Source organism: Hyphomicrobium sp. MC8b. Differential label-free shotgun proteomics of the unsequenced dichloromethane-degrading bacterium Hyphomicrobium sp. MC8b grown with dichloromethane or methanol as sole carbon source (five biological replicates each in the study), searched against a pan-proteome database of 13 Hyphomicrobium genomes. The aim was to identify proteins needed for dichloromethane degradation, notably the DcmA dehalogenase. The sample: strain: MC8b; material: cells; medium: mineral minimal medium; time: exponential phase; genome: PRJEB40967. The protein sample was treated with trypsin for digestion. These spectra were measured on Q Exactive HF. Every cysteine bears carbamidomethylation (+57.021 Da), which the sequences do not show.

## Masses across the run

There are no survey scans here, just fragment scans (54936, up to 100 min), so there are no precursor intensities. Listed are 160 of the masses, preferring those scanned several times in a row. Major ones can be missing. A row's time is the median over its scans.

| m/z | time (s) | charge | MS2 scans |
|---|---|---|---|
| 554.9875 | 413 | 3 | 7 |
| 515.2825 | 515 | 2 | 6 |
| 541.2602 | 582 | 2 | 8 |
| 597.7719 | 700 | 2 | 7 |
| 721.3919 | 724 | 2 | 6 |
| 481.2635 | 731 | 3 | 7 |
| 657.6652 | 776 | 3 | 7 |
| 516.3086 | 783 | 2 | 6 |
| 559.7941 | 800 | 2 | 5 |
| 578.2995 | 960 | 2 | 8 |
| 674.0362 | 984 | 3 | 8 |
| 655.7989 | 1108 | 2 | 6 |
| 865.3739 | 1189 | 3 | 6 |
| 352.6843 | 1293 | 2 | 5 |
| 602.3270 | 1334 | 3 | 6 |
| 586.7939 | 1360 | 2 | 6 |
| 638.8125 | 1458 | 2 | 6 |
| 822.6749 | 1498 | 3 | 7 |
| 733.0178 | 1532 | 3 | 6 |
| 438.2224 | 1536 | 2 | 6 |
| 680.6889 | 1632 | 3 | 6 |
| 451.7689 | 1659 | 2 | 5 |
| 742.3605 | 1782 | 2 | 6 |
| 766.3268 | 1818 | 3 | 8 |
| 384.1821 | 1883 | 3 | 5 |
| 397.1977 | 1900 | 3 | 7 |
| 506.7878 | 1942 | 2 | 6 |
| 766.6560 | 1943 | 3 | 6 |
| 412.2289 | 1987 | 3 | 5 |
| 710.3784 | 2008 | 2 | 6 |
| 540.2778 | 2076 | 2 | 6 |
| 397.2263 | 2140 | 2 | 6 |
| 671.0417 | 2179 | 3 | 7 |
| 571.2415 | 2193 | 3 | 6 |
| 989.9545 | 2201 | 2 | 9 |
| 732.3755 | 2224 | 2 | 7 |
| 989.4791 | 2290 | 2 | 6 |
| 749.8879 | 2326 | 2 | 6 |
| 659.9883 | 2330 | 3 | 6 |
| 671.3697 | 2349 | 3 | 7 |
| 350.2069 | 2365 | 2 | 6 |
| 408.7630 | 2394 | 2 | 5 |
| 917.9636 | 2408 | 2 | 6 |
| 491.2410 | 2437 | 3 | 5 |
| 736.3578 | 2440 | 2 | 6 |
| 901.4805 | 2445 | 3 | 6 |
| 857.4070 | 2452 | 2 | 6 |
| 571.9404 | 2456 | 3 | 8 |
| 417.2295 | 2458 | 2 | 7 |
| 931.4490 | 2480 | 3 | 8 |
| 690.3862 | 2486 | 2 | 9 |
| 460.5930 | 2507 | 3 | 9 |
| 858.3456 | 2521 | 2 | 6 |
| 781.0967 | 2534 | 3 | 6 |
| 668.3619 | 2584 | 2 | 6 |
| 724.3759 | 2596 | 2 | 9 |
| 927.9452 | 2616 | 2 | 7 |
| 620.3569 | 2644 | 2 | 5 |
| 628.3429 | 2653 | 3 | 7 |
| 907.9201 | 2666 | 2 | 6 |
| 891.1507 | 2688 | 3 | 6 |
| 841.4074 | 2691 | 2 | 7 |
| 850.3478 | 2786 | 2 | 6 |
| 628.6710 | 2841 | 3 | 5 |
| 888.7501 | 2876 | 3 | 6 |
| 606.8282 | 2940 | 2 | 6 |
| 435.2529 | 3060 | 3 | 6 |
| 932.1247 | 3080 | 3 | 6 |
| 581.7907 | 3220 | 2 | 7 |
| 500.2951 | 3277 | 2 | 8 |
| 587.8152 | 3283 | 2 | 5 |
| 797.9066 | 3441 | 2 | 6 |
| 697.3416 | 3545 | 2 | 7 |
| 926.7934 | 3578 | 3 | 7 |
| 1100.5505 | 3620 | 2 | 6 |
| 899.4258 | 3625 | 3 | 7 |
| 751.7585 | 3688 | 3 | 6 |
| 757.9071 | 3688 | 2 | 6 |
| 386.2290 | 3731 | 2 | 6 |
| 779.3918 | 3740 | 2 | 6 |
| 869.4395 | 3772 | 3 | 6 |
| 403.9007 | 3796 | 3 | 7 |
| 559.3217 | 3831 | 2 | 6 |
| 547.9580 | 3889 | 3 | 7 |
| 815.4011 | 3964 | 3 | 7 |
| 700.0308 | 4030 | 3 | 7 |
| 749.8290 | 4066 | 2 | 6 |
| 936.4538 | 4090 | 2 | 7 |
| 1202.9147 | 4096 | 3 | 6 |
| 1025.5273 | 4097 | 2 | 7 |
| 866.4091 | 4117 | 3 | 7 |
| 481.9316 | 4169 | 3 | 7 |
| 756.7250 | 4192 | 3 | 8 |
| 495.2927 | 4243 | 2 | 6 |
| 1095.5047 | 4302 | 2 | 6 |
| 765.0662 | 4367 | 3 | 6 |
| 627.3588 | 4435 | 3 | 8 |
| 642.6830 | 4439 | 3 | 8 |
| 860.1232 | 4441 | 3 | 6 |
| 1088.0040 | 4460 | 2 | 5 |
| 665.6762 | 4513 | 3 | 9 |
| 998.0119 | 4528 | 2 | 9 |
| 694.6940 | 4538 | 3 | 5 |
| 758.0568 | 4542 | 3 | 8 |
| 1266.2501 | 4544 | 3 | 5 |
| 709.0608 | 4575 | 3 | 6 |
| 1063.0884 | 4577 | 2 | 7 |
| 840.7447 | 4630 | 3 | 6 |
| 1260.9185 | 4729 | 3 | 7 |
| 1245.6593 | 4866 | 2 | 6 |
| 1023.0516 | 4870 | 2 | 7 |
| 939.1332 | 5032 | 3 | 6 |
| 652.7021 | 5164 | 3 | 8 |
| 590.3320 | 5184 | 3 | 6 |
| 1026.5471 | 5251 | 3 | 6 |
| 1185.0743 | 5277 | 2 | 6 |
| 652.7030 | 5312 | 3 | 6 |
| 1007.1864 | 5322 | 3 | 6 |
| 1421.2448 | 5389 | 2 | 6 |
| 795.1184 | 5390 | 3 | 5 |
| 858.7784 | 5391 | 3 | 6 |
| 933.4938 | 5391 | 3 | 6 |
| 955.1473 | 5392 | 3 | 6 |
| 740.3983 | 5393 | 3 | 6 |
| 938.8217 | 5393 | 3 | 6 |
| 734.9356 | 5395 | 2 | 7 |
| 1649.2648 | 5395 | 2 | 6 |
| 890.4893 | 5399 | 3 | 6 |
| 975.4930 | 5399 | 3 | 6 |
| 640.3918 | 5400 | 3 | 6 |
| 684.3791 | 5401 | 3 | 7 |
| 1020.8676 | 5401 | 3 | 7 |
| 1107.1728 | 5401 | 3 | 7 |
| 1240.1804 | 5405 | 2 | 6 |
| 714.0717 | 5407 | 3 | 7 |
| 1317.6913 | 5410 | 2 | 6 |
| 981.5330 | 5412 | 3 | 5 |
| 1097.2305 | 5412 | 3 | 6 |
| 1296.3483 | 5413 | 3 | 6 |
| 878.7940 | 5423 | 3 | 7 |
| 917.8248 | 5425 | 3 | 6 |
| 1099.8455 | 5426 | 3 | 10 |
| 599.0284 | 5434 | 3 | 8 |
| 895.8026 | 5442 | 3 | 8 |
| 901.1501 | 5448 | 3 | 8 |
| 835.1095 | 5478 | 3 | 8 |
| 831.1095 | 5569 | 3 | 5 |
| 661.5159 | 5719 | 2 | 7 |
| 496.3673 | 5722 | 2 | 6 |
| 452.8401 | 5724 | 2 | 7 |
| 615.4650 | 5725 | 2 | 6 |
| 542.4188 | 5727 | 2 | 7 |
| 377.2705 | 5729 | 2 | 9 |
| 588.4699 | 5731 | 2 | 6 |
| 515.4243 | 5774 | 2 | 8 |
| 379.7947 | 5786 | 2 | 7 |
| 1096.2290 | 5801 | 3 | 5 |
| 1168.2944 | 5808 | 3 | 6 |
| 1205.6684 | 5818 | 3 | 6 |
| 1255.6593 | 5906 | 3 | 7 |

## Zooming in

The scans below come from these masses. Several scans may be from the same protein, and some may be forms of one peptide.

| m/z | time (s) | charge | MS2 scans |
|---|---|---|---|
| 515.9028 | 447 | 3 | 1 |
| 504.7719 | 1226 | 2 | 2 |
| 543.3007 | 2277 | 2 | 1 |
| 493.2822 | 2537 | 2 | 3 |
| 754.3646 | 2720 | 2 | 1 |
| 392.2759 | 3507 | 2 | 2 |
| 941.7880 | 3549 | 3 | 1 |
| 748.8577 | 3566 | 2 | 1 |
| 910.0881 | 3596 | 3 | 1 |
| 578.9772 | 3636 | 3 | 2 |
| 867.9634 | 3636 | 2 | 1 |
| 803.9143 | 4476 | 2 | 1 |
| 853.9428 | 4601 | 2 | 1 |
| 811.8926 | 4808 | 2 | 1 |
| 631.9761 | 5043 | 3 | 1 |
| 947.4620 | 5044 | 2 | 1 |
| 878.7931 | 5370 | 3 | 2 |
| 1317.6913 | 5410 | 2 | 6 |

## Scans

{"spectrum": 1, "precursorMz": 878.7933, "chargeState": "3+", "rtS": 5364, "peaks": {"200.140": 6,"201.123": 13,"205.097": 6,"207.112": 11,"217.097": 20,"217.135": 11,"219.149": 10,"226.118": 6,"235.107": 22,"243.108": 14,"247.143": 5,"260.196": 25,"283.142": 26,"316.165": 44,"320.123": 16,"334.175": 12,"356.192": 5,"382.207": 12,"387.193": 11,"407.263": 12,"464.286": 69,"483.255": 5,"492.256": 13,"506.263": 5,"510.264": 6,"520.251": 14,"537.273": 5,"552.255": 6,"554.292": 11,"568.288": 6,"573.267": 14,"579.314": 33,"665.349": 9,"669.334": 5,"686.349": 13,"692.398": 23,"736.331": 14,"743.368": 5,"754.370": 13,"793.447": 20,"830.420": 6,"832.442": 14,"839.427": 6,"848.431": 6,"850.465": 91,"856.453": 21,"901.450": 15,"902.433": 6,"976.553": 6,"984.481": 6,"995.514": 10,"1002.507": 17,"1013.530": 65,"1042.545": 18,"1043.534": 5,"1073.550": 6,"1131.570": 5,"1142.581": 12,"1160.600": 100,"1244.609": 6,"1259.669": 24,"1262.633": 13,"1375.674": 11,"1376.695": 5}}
Peak assignments: 260.20 is y2; 407.26 is y3; 464.29 is y4; 579.31 is y5; 692.40 is y6; 793.45 is y7; 850.47 is y8; 1013.53 is y9; 1160.60 is y10; 1259.67 is y11; 235.11 is b2; 334.18 is b3; 520.25 is b4; 848.43 is b8; 995.51 is y9-H2O; 1142.58 is y10-H2O; 217.10 is b2-H2O; 316.17 is b3-H2O; 830.42 is b8-H2O; 901.45 is b9-H2O; 1002.51 is b10-H2O; 1073.55 is b11-H2O; 1244.61 is b13-H2O; 207.11 is a2; 205.10 is internal GF; 219.15 is internal VF-CO; 243.11 is internal AGN; 247.14 is internal VF; 320.12 is internal DGF; 356.19 is internal AGNL
Peptide matches:
- FSVWGGTLATAGNLVFYGTLDGFLK [99%]

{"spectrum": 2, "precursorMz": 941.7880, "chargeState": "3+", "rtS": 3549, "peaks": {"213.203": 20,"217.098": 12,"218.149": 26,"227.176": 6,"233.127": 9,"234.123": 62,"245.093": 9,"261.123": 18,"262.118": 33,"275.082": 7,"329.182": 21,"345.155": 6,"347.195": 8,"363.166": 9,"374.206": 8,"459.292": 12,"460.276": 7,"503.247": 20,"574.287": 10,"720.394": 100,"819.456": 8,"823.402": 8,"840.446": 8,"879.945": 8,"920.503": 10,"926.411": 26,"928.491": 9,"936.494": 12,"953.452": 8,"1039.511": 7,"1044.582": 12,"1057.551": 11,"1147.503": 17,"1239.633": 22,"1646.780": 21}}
Peak assignments: 218.15 is y2; 347.20 is y3; 460.28 is y4; 720.39 is y6; 819.46 is y7; 920.50 is y8; 1057.55 is y9; 823.40 is y15++; 879.95 is y16++; 936.49 is y17++; 262.12 is b2; 363.17 is b3; 329.18 is y3-H2O; 245.09 is b2-NH3; 345.16 is b3-H2O; 234.12 is a2; 227.18 is internal LL; 233.13 is internal PY-CO; 261.12 is internal PY; 275.08 is internal NC; 374.21 is internal PYI; 503.25 is internal PYIE; 574.29 is internal PYIEA
Peptide matches:
- NFTNCDSLLIGDKCGAHTVPYIEAK [99%]
From: Iron-regulated ABC transporter membrane component SufB (SAMN04488557_0942, A0A1I7N0G8, Hyphomicrobium facile)

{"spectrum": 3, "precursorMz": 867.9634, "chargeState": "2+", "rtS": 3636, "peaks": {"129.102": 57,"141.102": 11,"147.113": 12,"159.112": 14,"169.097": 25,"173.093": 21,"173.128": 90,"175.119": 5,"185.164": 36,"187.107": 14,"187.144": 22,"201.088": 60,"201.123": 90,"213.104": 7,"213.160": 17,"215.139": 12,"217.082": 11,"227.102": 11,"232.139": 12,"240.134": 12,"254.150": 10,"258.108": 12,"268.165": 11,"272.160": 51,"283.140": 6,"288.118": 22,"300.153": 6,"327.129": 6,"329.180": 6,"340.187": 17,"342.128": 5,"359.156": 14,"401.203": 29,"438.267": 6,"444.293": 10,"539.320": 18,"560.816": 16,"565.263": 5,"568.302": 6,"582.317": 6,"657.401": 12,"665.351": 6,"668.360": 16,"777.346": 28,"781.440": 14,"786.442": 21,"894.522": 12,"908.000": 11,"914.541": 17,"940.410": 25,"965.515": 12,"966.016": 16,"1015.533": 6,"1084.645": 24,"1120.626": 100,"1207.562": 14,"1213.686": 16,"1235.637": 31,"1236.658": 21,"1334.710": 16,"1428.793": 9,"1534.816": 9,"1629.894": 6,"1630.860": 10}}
Peak assignments: 147.11 is y1; 438.27 is y3; 539.32 is y4; 668.36 is y5; 781.44 is y6; 894.52 is y7; 1120.63 is y9; 560.82 is y9++; 1235.64 is y10; 1334.71 is y11; 1534.82 is y13; 201.12 is b2; 272.16 is b3; 401.20 is b4; 129.10 is y1-H2O; 1629.89 is y14-H2O; 1630.86 is y14-NH3; 254.15 is b3-H2O; 173.13 is a2; 173.09 is internal AE-CO; 201.09 is internal AE; 227.10 is internal PE; 300.15 is internal AEV; 340.19 is internal PEL; 342.13 is internal DPE
Peptide matches:
- SLAEVDPELLETYKK [99%]
From: Iron-regulated ABC transporter membrane component SufB (SAMN04488557_0942, A0A1I7N0G8, Hyphomicrobium facile)

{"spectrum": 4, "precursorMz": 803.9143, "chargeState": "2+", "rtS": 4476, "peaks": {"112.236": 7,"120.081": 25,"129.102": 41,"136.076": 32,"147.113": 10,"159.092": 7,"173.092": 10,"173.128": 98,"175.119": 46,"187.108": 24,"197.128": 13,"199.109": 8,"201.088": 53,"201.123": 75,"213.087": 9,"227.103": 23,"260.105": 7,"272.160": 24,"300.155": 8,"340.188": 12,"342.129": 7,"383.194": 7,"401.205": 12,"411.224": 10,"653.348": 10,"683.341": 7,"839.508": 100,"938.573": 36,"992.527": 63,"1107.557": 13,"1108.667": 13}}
Compared with scan 3, this peptide measures about 128.10 Da lighter. Shared peaks include that scan's b2, b3, b4 and y1. Shifted by that mass: that scan's y4 to 411.22 (y3 here), y6 to 653.35 (y5 here), y9 to 992.53 (y8 here), y10 to 1107.56 (y9 here).
Peak assignments: 147.11 is y1; 411.22 is y3; 653.35 is y5; 992.53 is y8; 1107.56 is y9; 201.12 is b2; 272.16 is b3; 401.21 is b4; 129.10 is y1-H2O; 383.19 is b4-H2O; 173.13 is a2; 173.09 is internal AE-CO; 199.11 is internal PE-CO; 201.09 is internal AE; 213.09 is internal DP; 227.10 is internal PE; 300.16 is internal AEV; 340.19 is internal PEL; 342.13 is internal DPE; 136.08 is Imm-Y
Peptide matches:
- SLAEVDPELLETYK [98%]
From: Iron-regulated ABC transporter membrane component SufB (SAMN04488557_0942, A0A1I7N0G8, Hyphomicrobium facile)

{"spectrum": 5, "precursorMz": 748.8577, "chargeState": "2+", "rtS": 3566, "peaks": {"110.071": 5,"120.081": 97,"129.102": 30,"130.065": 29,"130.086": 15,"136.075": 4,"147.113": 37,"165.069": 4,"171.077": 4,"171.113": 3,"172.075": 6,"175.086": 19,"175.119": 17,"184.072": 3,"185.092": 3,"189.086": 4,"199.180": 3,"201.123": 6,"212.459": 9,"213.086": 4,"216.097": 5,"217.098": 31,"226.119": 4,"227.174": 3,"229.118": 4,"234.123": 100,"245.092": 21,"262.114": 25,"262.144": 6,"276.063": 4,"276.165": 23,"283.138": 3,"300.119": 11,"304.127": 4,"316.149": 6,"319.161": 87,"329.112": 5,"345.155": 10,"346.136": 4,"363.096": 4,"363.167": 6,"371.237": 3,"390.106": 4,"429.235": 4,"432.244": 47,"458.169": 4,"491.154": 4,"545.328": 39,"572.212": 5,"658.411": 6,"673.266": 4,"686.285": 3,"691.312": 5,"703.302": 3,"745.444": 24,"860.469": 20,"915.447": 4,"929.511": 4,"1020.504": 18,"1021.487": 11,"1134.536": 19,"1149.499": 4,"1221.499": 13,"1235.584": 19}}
Peak assignments: 147.11 is y1; 262.14 is y2; 319.16 is y3; 432.24 is y4; 545.33 is y5; 658.41 is y6; 745.44 is y7; 860.47 is y8; 1020.50 is y9; 1134.54 is y10; 262.11 is b2; 363.17 is b3; 1235.58 is b11; 129.10 is y1-H2O; 130.09 is y1-NH3; 245.09 is b2-NH3; 345.16 is b3-H2O; 346.14 is b3-NH3; 234.12 is a2; 171.11 is internal IG; 199.18 is internal LL-CO; 201.12 is internal SL; 216.10 is internal TN; 227.17 is internal LL; 276.06 is internal CD; 316.15 is internal DSL; 363.10 is internal CDS; 390.11 is internal NCD; 429.24 is internal DSLL; 491.15 is internal TNCD; 120.08 is Imm-F
Peptide matches:
- NFTNCDSLLIGDK [99%]
From: Iron-regulated ABC transporter membrane component SufB (SAMN04488557_0942, A0A1I7N0G8, Hyphomicrobium facile)

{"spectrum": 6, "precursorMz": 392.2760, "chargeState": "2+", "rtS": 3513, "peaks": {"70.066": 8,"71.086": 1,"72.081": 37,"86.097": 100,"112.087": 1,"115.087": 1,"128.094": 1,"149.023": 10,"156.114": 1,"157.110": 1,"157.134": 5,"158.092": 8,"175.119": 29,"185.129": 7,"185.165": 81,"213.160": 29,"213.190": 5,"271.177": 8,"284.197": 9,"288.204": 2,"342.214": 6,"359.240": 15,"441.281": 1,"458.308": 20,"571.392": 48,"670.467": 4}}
Peak assignments: 175.12 is y1; 288.20 is y2; 359.24 is y3; 571.39 is y5; 670.47 is y6; 213.16 is b2; 157.11 is y1-H2O; 158.09 is y1-NH3; 271.18 is y2-NH3; 342.21 is y3-NH3; 185.17 is a2; 157.13 is internal LA-CO; 185.13 is internal LA; 284.20 is internal VLA; 72.08 is Imm-V; 86.10 is Imm-L/I; 112.09 is Imm-R-NH3
Peptide matches:
- IVVLALR [75%]
- IVLVALR [15%]
From: Electron transfer flavoprotein alpha/beta-subunit (HYPDE_25238, N0BDT6, Hyphomicrobium denitrificans), if the peptide is right

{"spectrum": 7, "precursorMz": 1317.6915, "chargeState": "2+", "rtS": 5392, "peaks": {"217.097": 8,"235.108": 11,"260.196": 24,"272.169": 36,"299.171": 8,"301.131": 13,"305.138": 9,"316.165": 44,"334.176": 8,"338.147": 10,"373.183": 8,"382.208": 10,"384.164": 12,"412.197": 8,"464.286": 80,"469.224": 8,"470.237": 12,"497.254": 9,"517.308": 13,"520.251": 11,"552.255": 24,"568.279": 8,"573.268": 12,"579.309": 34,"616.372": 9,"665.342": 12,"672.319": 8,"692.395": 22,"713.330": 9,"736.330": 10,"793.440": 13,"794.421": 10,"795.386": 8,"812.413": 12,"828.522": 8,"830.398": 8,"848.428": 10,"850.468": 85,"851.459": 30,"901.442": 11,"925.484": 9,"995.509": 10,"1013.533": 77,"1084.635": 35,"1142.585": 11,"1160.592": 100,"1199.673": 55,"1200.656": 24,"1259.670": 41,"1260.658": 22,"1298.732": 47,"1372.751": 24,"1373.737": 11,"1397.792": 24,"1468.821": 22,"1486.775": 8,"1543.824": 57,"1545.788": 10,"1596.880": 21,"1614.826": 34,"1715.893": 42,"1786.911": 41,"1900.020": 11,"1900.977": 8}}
The same neutral mass as scan 1, in a different charge state and at about the same time. The peaks in common include that scan's y4, y5, y6, y7, y8, y9, y10 and y11.
Peak assignments: 260.20 is y2; 464.29 is y4; 579.31 is y5; 692.40 is y6; 793.44 is y7; 850.47 is y8; 1013.53 is y9; 1160.59 is y10; 1259.67 is y11; 1372.75 is y12; 1486.78 is y13; 1543.82 is y14; 1614.83 is y15; 1715.89 is y16; 1786.91 is y17; 1900.02 is y18; 1200.66 is y23++; 235.11 is b2; 334.18 is b3; 520.25 is b4; 848.43 is b8; 995.51 is y9-H2O; 1142.59 is y10-H2O; 217.10 is b2-H2O; 316.17 is b3-H2O; 901.44 is b9-H2O; 301.13 is internal WGG; 373.18 is internal SVW
Peptide matches:
- FSVWGGTLATAGNLVFYGTLDGFLK [90%]

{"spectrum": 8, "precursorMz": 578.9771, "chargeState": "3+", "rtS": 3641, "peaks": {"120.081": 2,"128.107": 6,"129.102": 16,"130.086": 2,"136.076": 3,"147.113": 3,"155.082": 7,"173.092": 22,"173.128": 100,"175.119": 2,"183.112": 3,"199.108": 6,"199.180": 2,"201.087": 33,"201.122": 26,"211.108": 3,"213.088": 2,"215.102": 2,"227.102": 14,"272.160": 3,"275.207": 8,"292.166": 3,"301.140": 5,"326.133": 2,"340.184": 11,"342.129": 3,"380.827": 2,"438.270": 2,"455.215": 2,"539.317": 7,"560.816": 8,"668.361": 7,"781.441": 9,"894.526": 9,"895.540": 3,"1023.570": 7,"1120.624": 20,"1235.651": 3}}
Same neutral mass as scan 3, at another charge and at about the same time. Recurring here: that scan's y3, y4, y5, y6, y7, y9, y9++ and y10.
Peak assignments: 147.11 is y1; 275.21 is y2; 438.27 is y3; 539.32 is y4; 668.36 is y5; 781.44 is y6; 894.53 is y7; 1023.57 is y8; 1120.62 is y9; 560.82 is y9++; 1235.65 is y10; 201.12 is b2; 272.16 is b3; 129.10 is y1-H2O; 130.09 is y1-NH3; 183.11 is b2-H2O; 173.13 is a2; 173.09 is internal AE-CO; 199.11 is internal PE-CO; 201.09 is internal AE; 213.09 is internal DP; 215.10 is internal VD; 227.10 is internal PE; 292.17 is internal YK; 340.18 is internal PEL; 342.13 is internal DPE; 455.22 is internal DPEL; 136.08 is Imm-Y
Peptide matches:
- SLAEVDPELLETYKK [99%]
From: Iron-regulated ABC transporter membrane component SufB (SAMN04488557_0942, A0A1I7N0G8, Hyphomicrobium facile)

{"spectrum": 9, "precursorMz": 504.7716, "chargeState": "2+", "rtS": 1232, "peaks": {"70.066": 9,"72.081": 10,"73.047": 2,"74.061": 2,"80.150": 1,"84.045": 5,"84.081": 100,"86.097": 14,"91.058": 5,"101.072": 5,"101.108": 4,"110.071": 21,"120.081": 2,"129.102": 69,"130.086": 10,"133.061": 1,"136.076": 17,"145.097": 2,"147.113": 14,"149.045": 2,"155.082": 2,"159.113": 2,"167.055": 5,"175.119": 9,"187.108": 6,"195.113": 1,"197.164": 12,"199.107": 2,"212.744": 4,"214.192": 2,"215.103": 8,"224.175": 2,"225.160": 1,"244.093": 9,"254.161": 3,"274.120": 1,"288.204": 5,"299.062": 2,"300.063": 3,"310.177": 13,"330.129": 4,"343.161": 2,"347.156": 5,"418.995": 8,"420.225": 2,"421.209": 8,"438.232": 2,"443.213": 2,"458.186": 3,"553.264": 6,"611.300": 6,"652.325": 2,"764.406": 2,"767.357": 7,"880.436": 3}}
Peak assignments: 147.11 is y1; 310.18 is y2; 438.23 is y3; 553.26 is y4; 652.33 is y5; 767.36 is y6; 880.44 is y7; 129.10 is y1-H2O; 130.09 is y1-NH3; 420.23 is y3-H2O; 421.21 is y3-NH3; 224.18 is b2-H2O; 225.16 is b2-NH3; 101.11 is a1; 214.19 is a2; 330.13 is internal DVD; 343.16 is internal VDQ; 443.21 is internal IDVD; 458.19 is internal DVDQ; 72.08 is Imm-V; 84.05 is Imm-Q-NH3; 84.08 is Imm-K-NH3; 86.10 is Imm-L/I; 101.07 is Imm-Q; 136.08 is Imm-Y
Peptide matches:
- KIDVDQYK [99%]
From: Iron-regulated ABC transporter membrane component SufB (SAMN04488557_0942, A0A1I7N0G8, Hyphomicrobium facile)

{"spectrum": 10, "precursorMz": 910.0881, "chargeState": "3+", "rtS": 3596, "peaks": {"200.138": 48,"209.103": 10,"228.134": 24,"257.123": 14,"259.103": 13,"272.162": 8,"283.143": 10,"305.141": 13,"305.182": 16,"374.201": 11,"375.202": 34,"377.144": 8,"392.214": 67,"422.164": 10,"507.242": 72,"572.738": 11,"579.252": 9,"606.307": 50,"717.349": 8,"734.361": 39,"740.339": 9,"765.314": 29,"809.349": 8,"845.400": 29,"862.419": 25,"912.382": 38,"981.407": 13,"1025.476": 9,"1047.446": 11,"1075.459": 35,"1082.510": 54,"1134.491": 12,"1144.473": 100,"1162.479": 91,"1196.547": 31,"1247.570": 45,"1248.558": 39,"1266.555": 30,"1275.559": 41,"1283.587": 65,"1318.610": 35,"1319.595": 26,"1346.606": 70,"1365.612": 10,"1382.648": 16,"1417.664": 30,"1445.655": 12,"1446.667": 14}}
Peak assignments: 305.18 is y3; 392.21 is y4; 507.24 is y5; 606.31 is y6; 734.36 is y7; 862.42 is y8; 1025.48 is y9; 1082.51 is y10; 1196.55 is y11; 1283.59 is y12; 1382.65 is y13; 579.25 is b5; 765.31 is b7; 912.38 is b8; 1075.46 is b9; 1162.48 is b10; 1275.56 is b11; 1346.61 is b12; 1445.66 is b13; 374.20 is y4-H2O; 717.35 is y7-NH3; 845.40 is y8-NH3; 1266.56 is y12-NH3; 1365.61 is y13-NH3; 1144.47 is b10-H2O; 572.74 is b10-H2O++; 1047.45 is a9; 1247.57 is a11; 1318.61 is a12; 1417.66 is a13; 200.14 is internal QV-CO; 228.13 is internal QV; 257.12 is internal QQ; 259.10 is internal SNG; 272.16 is internal SIA; 422.16 is internal SNGY; 1446.67 is b13 M+1
Peptide matches:
- GDYSRGEFYSIAVSNGYQQVDSGTK [99%]
From: Iron-regulated ABC transporter membrane component SufB (SAMN04488557_0942, A0A1I7N0G8, Hyphomicrobium facile)

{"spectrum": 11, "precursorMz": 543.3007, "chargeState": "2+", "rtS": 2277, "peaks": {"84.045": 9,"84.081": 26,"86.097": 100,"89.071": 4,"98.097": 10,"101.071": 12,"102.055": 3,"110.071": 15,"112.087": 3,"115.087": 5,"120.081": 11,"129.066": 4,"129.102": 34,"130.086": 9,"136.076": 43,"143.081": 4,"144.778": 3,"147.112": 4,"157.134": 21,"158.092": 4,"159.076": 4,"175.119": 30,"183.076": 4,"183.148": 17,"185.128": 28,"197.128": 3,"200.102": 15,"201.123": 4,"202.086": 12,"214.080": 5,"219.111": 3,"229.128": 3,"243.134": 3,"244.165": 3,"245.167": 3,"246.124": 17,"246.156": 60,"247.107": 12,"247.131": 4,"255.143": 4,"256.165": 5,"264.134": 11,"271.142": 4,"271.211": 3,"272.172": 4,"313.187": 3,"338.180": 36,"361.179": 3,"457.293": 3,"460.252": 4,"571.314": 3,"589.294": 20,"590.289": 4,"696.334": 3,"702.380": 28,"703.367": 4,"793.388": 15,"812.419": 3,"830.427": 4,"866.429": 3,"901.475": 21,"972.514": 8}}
Peak assignments: 175.12 is y1; 246.16 is y2; 361.18 is y3; 460.25 is y4; 589.29 is y5; 702.38 is y6; 830.43 is y7; 901.48 is y8; 972.51 is y9; 185.13 is b2; 256.17 is b3; 158.09 is y1-NH3; 229.13 is y2-NH3; 812.42 is y7-H2O; 157.13 is a2; 115.09 is internal AA-CO; 143.08 is internal AA; 200.10 is internal AQ; 243.13 is internal LE; 271.14 is internal AAQ; 313.19 is internal AQL; 84.05 is Imm-E-H2O; 86.10 is Imm-L/I; 101.07 is Imm-Q; 102.06 is Imm-E; 112.09 is Imm-R-NH3
Peptide matches:
- IAAQLEVDAR [99%]
From: a variant or close relative of tRNA uridine 5-carboxymethylaminomethyl modification enzyme MnmG (mnmG, A0A1I7NSH6, Hyphomicrobium facile)

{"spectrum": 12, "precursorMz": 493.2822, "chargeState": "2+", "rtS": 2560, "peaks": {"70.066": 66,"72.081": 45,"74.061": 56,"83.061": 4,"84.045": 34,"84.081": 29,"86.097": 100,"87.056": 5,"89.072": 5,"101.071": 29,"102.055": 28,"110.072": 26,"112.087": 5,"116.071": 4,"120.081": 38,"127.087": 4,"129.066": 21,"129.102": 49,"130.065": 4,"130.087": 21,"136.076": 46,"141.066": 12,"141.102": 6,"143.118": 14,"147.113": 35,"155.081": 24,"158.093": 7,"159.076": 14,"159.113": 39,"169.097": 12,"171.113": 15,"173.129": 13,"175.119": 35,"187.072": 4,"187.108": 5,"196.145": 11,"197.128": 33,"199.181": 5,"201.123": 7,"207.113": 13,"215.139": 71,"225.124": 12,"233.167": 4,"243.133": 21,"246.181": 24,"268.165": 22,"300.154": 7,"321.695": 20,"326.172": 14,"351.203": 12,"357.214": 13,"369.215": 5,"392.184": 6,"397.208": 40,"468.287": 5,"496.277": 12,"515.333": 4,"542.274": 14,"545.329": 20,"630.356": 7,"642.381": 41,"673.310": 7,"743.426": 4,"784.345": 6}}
Peak assignments: 147.11 is y1; 246.18 is y2; 545.33 is y5; 642.38 is y6; 321.70 is y6++; 743.43 is y7; 243.13 is b2; 129.10 is y1-H2O; 130.09 is y1-NH3; 357.21 is y3-H2O; 225.12 is b2-H2O; 326.17 is b3-H2O; 102.06 is a1; 215.14 is a2; 127.09 is internal PG-CO; 143.12 is internal GL-CO; 155.08 is internal PG; 171.11 is internal GL; 268.17 is internal PGL; 300.15 is internal GLE; 369.22 is internal LTPG; 397.21 is internal PGLE; 496.28 is internal PGLEV; 70.07 is Imm-P; 72.08 is Imm-V; 74.06 is Imm-T; 84.05 is Imm-E-H2O; 84.08 is Imm-K-NH3; 86.10 is Imm-L/I
Peptide matches:
- ELTPGLEVK [80%]
- other [20%]
From: tRNA uridine 5-carboxymethylaminomethyl modification enzyme MnmG (mnmG, A0A1I7NSH6, Hyphomicrobium facile), if the peptide is right

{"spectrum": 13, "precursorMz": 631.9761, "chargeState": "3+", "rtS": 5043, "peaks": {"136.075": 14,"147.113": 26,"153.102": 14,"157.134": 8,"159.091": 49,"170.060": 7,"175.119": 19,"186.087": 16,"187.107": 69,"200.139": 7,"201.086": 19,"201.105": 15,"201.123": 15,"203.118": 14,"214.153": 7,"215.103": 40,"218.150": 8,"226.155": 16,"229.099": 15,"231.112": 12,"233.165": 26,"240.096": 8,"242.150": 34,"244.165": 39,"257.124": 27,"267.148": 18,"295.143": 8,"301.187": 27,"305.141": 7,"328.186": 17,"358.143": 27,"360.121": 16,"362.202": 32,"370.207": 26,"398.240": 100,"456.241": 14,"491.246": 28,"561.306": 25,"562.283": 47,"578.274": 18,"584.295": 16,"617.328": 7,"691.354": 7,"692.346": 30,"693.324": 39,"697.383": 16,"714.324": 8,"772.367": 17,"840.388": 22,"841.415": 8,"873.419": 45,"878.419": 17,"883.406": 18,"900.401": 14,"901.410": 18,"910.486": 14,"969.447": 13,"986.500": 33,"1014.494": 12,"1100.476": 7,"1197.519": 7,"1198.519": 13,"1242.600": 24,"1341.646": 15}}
Peak assignments: 147.11 is y1; 362.20 is y3; 491.25 is y4; 562.28 is y5; 693.32 is y6; 840.39 is y7; 969.45 is y8; 1100.48 is y9; 1197.52 is y10; 215.10 is b2; 328.19 is b3; 456.24 is b4; 584.30 is b5; 697.38 is b6; 187.11 is a2; 358.14 is internal PME; 370.21 is internal LQQ
Peptide matches:
- DVLQQLPMEFMAESQK [99%]
From: Iron-regulated ABC transporter membrane component SufB (SAMN04488557_0942, A0A1I7N0G8, Hyphomicrobium facile)

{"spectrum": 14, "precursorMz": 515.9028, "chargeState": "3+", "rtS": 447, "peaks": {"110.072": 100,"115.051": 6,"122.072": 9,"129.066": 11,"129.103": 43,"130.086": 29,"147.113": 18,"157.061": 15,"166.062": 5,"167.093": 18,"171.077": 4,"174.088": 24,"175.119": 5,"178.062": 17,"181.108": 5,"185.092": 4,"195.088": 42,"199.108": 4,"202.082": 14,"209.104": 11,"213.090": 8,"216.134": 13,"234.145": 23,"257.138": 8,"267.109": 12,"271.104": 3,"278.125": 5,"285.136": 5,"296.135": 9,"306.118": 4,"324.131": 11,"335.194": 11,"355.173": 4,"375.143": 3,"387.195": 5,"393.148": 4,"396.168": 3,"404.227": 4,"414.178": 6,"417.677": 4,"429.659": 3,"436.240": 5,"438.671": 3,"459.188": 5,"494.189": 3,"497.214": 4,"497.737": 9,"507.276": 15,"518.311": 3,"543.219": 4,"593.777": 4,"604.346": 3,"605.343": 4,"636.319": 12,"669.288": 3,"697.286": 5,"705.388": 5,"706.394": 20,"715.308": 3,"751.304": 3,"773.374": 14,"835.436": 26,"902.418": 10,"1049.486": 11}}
Peak assignments: 147.11 is y1; 234.15 is y2; 335.19 is y3; 436.24 is y4; 507.28 is y5; 636.32 is y6; 773.37 is y7; 387.20 is y7++; 902.42 is y8; 1049.49 is y9; 593.78 is y10++; 202.08 is b2; 497.21 is b5; 129.10 is y1-H2O; 130.09 is y1-NH3; 216.13 is y2-H2O; 271.10 is b3-H2O; 174.09 is a2; 181.11 is internal AH-CO; 209.10 is internal AH; 257.14 is internal HF-CO; 267.11 is internal EH; 278.13 is internal SAH-H2O; 285.14 is internal HF; 296.14 is internal SAH; 396.17 is internal HFE-H2O; 414.18 is internal HFE; 543.22 is internal FEHE; 110.07 is Imm-H
Peptide matches:
- NSSAHFEHEATTSK [99%]
From: Iron-regulated ABC transporter membrane component SufB (SAMN04488557_0942, A0A1I7N0G8, Hyphomicrobium facile)

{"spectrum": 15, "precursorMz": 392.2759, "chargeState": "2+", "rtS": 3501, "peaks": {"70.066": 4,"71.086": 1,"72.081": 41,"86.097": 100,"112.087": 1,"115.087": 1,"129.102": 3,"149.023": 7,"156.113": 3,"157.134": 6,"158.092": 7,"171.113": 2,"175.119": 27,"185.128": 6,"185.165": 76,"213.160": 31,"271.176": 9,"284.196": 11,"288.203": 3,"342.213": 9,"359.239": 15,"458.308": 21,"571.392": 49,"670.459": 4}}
Peak assignments: 175.12 is y1; 288.20 is y2; 359.24 is y3; 571.39 is y5; 670.46 is y6; 213.16 is b2; 158.09 is y1-NH3; 271.18 is y2-NH3; 342.21 is y3-NH3; 185.17 is a2; 157.13 is internal LA-CO; 185.13 is internal LA; 284.20 is internal VLA; 72.08 is Imm-V; 86.10 is Imm-L/I; 112.09 is Imm-R-NH3
Peptide matches:
- IVVLALR [85%]
- other [15%]
From: Electron transfer flavoprotein alpha/beta-subunit (HYPDE_25238, N0BDT6, Hyphomicrobium denitrificans)

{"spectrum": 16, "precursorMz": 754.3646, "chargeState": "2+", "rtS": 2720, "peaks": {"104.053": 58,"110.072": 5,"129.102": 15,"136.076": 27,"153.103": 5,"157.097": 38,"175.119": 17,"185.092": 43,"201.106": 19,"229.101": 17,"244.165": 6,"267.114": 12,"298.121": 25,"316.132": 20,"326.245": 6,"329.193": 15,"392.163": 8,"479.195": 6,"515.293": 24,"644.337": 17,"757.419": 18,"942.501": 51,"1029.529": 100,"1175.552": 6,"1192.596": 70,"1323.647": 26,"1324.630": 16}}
Peak assignments: 175.12 is y1; 329.19 is y3; 515.29 is y5; 644.34 is y6; 757.42 is y7; 942.50 is y9; 1029.53 is y10; 1192.60 is y11; 1323.65 is y12; 185.09 is b2; 316.13 is b3; 479.20 is b4; 298.12 is b3-H2O; 157.10 is a2; 201.11 is internal PM-CO; 229.10 is internal PM; 392.16 is internal PMY; 104.05 is Imm-M; 136.08 is Imm-Y
Peptide matches:
- SPMYSGQIESVGPR [99%]
From: tRNA uridine 5-carboxymethylaminomethyl modification enzyme MnmG (mnmG, A0A1I7NSH6, Hyphomicrobium facile)

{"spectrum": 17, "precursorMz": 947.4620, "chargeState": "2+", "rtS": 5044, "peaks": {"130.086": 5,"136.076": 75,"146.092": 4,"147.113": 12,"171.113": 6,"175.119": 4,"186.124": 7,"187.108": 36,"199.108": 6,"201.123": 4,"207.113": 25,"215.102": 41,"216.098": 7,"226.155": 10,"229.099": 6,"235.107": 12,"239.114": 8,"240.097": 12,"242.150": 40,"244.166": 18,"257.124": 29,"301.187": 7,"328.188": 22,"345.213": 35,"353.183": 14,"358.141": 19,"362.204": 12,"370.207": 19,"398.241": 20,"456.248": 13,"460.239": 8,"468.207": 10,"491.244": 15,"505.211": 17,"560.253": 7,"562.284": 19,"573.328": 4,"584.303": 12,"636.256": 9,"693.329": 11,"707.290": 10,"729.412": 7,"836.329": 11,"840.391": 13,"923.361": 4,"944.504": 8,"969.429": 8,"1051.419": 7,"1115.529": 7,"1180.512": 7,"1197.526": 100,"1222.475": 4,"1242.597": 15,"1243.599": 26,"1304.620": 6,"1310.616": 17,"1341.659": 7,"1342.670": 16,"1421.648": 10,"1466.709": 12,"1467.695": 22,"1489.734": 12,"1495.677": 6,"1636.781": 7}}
The same neutral mass as scan 13, in a different charge state and at about the same time. The peaks in common include that scan's y1, y3, y4, y5, y6, y7, y8 and y10.
Peak assignments: 147.11 is y1; 362.20 is y3; 491.24 is y4; 562.28 is y5; 693.33 is y6; 840.39 is y7; 969.43 is y8; 1197.53 is y10; 1310.62 is y11; 215.10 is b2; 328.19 is b3; 456.25 is b4; 584.30 is b5; 130.09 is y1-NH3; 1180.51 is y10-NH3; 1421.65 is y12-NH3; 187.11 is a2; 358.14 is internal PME; 370.21 is internal LQQ; 505.21 is internal PMEF; 636.26 is internal PMEFM; 707.29 is internal PMEFMA
Peptide matches:
- DVLQQLPMEFMAESQK [99%]
From: Iron-regulated ABC transporter membrane component SufB (SAMN04488557_0942, A0A1I7N0G8, Hyphomicrobium facile)

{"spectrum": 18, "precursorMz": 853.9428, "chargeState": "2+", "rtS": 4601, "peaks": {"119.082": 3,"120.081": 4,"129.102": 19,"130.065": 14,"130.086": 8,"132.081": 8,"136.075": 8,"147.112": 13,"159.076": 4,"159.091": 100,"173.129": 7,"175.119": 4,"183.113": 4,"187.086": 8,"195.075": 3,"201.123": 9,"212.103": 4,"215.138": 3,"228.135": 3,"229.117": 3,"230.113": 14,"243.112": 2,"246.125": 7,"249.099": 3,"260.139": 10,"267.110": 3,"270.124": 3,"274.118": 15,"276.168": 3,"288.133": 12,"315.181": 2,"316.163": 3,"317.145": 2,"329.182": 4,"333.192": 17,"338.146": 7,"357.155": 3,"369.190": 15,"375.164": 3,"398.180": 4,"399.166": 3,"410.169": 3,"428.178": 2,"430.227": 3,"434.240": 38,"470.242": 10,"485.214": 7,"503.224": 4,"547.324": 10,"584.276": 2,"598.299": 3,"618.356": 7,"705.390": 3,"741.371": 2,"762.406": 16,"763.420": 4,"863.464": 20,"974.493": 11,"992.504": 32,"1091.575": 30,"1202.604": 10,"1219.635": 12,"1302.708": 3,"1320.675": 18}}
Peak assignments: 147.11 is y1; 333.19 is y2; 434.24 is y3; 547.32 is y4; 618.36 is y5; 705.39 is y6; 762.41 is y7; 863.46 is y8; 992.50 is y9; 1091.58 is y10; 1219.64 is y11; 1320.68 is y12; 201.12 is b2; 129.10 is y1-H2O; 130.09 is y1-NH3; 315.18 is y2-H2O; 316.16 is y2-NH3; 974.49 is y9-H2O; 1202.60 is y11-NH3; 183.11 is b2-H2O; 369.19 is b3-H2O; 470.24 is b4-H2O; 598.30 is b5-H2O; 173.13 is a2; 159.08 is internal TG; 212.10 is internal TQ-H2O; 215.14 is internal IT; 228.14 is internal QV; 229.12 is internal VE; 230.11 is internal TQ; 246.13 is internal SW-CO; 260.14 is internal WT-CO; 270.12 is internal WT-H2O; 274.12 is internal SW; 288.13 is internal WT; 317.15 is internal TGSA; 329.18 is internal TQV; 357.16 is internal SWT-H2O; 375.16 is internal SWT; 503.22 is internal SWTQ; 159.09 is Imm-W
Peptide matches:
- ISWTQVETGSAITWK [99%]
From: Iron-regulated ABC transporter membrane component SufB (SAMN04488557_0942, A0A1I7N0G8, Hyphomicrobium facile)

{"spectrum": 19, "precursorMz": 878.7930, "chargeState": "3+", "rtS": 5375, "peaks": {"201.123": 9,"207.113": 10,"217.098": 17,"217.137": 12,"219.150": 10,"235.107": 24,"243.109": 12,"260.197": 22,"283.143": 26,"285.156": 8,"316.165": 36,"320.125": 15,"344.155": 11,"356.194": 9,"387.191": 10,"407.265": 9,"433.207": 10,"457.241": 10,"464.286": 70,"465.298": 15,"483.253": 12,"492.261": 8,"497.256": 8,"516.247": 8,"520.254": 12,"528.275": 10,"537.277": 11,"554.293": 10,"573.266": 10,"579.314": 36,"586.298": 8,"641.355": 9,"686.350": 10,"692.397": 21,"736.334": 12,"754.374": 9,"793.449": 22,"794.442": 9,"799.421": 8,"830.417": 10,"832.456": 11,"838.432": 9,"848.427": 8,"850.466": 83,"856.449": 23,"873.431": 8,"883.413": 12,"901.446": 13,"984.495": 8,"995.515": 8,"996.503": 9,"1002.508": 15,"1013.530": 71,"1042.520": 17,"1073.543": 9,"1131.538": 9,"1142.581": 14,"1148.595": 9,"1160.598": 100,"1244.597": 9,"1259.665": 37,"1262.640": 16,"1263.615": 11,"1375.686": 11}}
Same precursor as scan 1 and at about the same time. The peaks in common include scan 1's y4, y5, y6, y7, y8, y9, y10 and y11.
Peak assignments: 260.20 is y2; 407.27 is y3; 464.29 is y4; 579.31 is y5; 692.40 is y6; 793.45 is y7; 850.47 is y8; 1013.53 is y9; 1160.60 is y10; 1259.67 is y11; 235.11 is b2; 520.25 is b4; 848.43 is b8; 832.46 is y8-H2O; 995.52 is y9-H2O; 996.50 is y9-NH3; 1142.58 is y10-H2O; 799.42 is y15-NH3++; 217.10 is b2-H2O; 316.17 is b3-H2O; 830.42 is b8-H2O; 1002.51 is b10-H2O; 1073.54 is b11-H2O; 1244.60 is b13-H2O; 207.11 is a2; 492.26 is a4; 243.11 is internal AGN; 285.16 is internal GNL; 320.13 is internal DGF; 344.16 is internal TAGN; 356.19 is internal AGNL; 433.21 is internal LDGF
Peptide matches:
- FSVWGGTLATAGNLVFYGTLDGFLK [99%]

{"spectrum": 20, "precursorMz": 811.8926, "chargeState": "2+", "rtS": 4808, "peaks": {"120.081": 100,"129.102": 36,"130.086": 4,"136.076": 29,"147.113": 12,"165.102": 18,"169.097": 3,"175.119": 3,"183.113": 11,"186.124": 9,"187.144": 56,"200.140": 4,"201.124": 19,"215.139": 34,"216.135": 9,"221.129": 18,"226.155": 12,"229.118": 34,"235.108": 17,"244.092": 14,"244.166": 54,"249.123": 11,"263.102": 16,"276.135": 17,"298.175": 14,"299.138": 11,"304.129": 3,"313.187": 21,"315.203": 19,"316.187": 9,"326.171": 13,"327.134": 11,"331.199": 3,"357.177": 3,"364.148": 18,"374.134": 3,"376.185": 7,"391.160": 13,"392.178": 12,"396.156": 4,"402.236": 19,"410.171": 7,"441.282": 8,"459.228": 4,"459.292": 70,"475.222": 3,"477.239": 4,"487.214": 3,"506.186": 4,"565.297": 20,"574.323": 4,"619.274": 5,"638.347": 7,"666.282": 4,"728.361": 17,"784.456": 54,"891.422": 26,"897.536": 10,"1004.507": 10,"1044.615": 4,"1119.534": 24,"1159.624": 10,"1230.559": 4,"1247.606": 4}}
Peak assignments: 147.11 is y1; 244.17 is y2; 315.20 is y3; 402.24 is y4; 565.30 is y5; 728.36 is y6; 891.42 is y7; 1004.51 is y8; 1119.53 is y9; 1247.61 is y10; 229.12 is b2; 376.19 is b3; 619.27 is b5; 129.10 is y1-H2O; 130.09 is y1-NH3; 226.16 is y2-H2O; 298.18 is y3-NH3; 1230.56 is y10-NH3; 487.21 is b4-NH3; 201.12 is a2; 169.10 is internal AP; 235.11 is internal DF-CO; 244.09 is internal QD; 263.10 is internal DF; 276.14 is internal FQ; 299.14 is internal YY-CO; 327.13 is internal YY; 357.18 is internal QDL; 391.16 is internal DFQ; 506.19 is internal DFQD; 120.08 is Imm-F; 136.08 is Imm-Y
Peptide matches:
- IDFQDLYYYSAPK [99%]
From: Iron-regulated ABC transporter membrane component SufB (SAMN04488557_0942, A0A1I7N0G8, Hyphomicrobium facile)

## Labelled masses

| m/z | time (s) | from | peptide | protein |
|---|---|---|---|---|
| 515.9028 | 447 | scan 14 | NSSAHFEHEATTSK | Iron-regulated ABC transporter membrane component SufB (A0A1I7N0G8) |
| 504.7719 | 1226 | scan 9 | KIDVDQYK | Iron-regulated ABC transporter membrane component SufB (A0A1I7N0G8) |
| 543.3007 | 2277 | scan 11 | IAAQLEVDAR | a variant or close relative of mnmG |
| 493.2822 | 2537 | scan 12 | ELTPGLEVK (uncertain) | mnmG, if the peptide is right |
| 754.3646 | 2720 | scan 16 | SPMYSGQIESVGPR | mnmG |
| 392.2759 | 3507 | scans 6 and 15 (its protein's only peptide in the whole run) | IVVLALR | Electron transfer flavoprotein alpha/beta-subunit (N0BDT6) (rests on one peptide) |
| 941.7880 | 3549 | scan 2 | NFTNCDSLLIGDKCGAHTVPYIEAK | Iron-regulated ABC transporter membrane component SufB (A0A1I7N0G8) |
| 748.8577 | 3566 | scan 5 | NFTNCDSLLIGDK | Iron-regulated ABC transporter membrane component SufB (A0A1I7N0G8) |
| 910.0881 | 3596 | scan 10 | GDYSRGEFYSIAVSNGYQQVDSGTK | Iron-regulated ABC transporter membrane component SufB (A0A1I7N0G8) |
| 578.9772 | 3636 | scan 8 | SLAEVDPELLETYKK | Iron-regulated ABC transporter membrane component SufB (A0A1I7N0G8) |
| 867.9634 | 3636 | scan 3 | SLAEVDPELLETYKK | Iron-regulated ABC transporter membrane component SufB (A0A1I7N0G8) |
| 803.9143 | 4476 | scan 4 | SLAEVDPELLETYK | Iron-regulated ABC transporter membrane component SufB (A0A1I7N0G8) |
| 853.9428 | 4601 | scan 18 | ISWTQVETGSAITWK | Iron-regulated ABC transporter membrane component SufB (A0A1I7N0G8) |
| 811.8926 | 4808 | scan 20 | IDFQDLYYYSAPK | Iron-regulated ABC transporter membrane component SufB (A0A1I7N0G8) |
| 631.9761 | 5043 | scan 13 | DVLQQLPMEFMAESQK | Iron-regulated ABC transporter membrane component SufB (A0A1I7N0G8) |
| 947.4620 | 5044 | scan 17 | DVLQQLPMEFMAESQK | Iron-regulated ABC transporter membrane component SufB (A0A1I7N0G8) |
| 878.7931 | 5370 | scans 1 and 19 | FSVWGGTLATAGNLVFYGTLDGFLK | - |
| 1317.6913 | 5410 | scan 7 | FSVWGGTLATAGNLVFYGTLDGFLK | - |

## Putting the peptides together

- Scans 2, 3, 4, 5, 8, 9, 10, 13, 14, 17, 18 and 20: 10 peptides of Iron-regulated ABC transporter membrane component SufB (SAMN04488557_0942, A0A1I7N0G8, Hyphomicrobium facile). These scans cover residues 13-20, 81-93, 100-114, 308-322, 330-354, 395-433 and 463-478 of its 489 residues.
- Scans 11 and 16: 2 peptides of tRNA uridine 5-carboxymethylaminomethyl modification enzyme MnmG (mnmG, A0A1I7NSH6, Hyphomicrobium facile) or of its close relatives. Scan 12 may belong here too.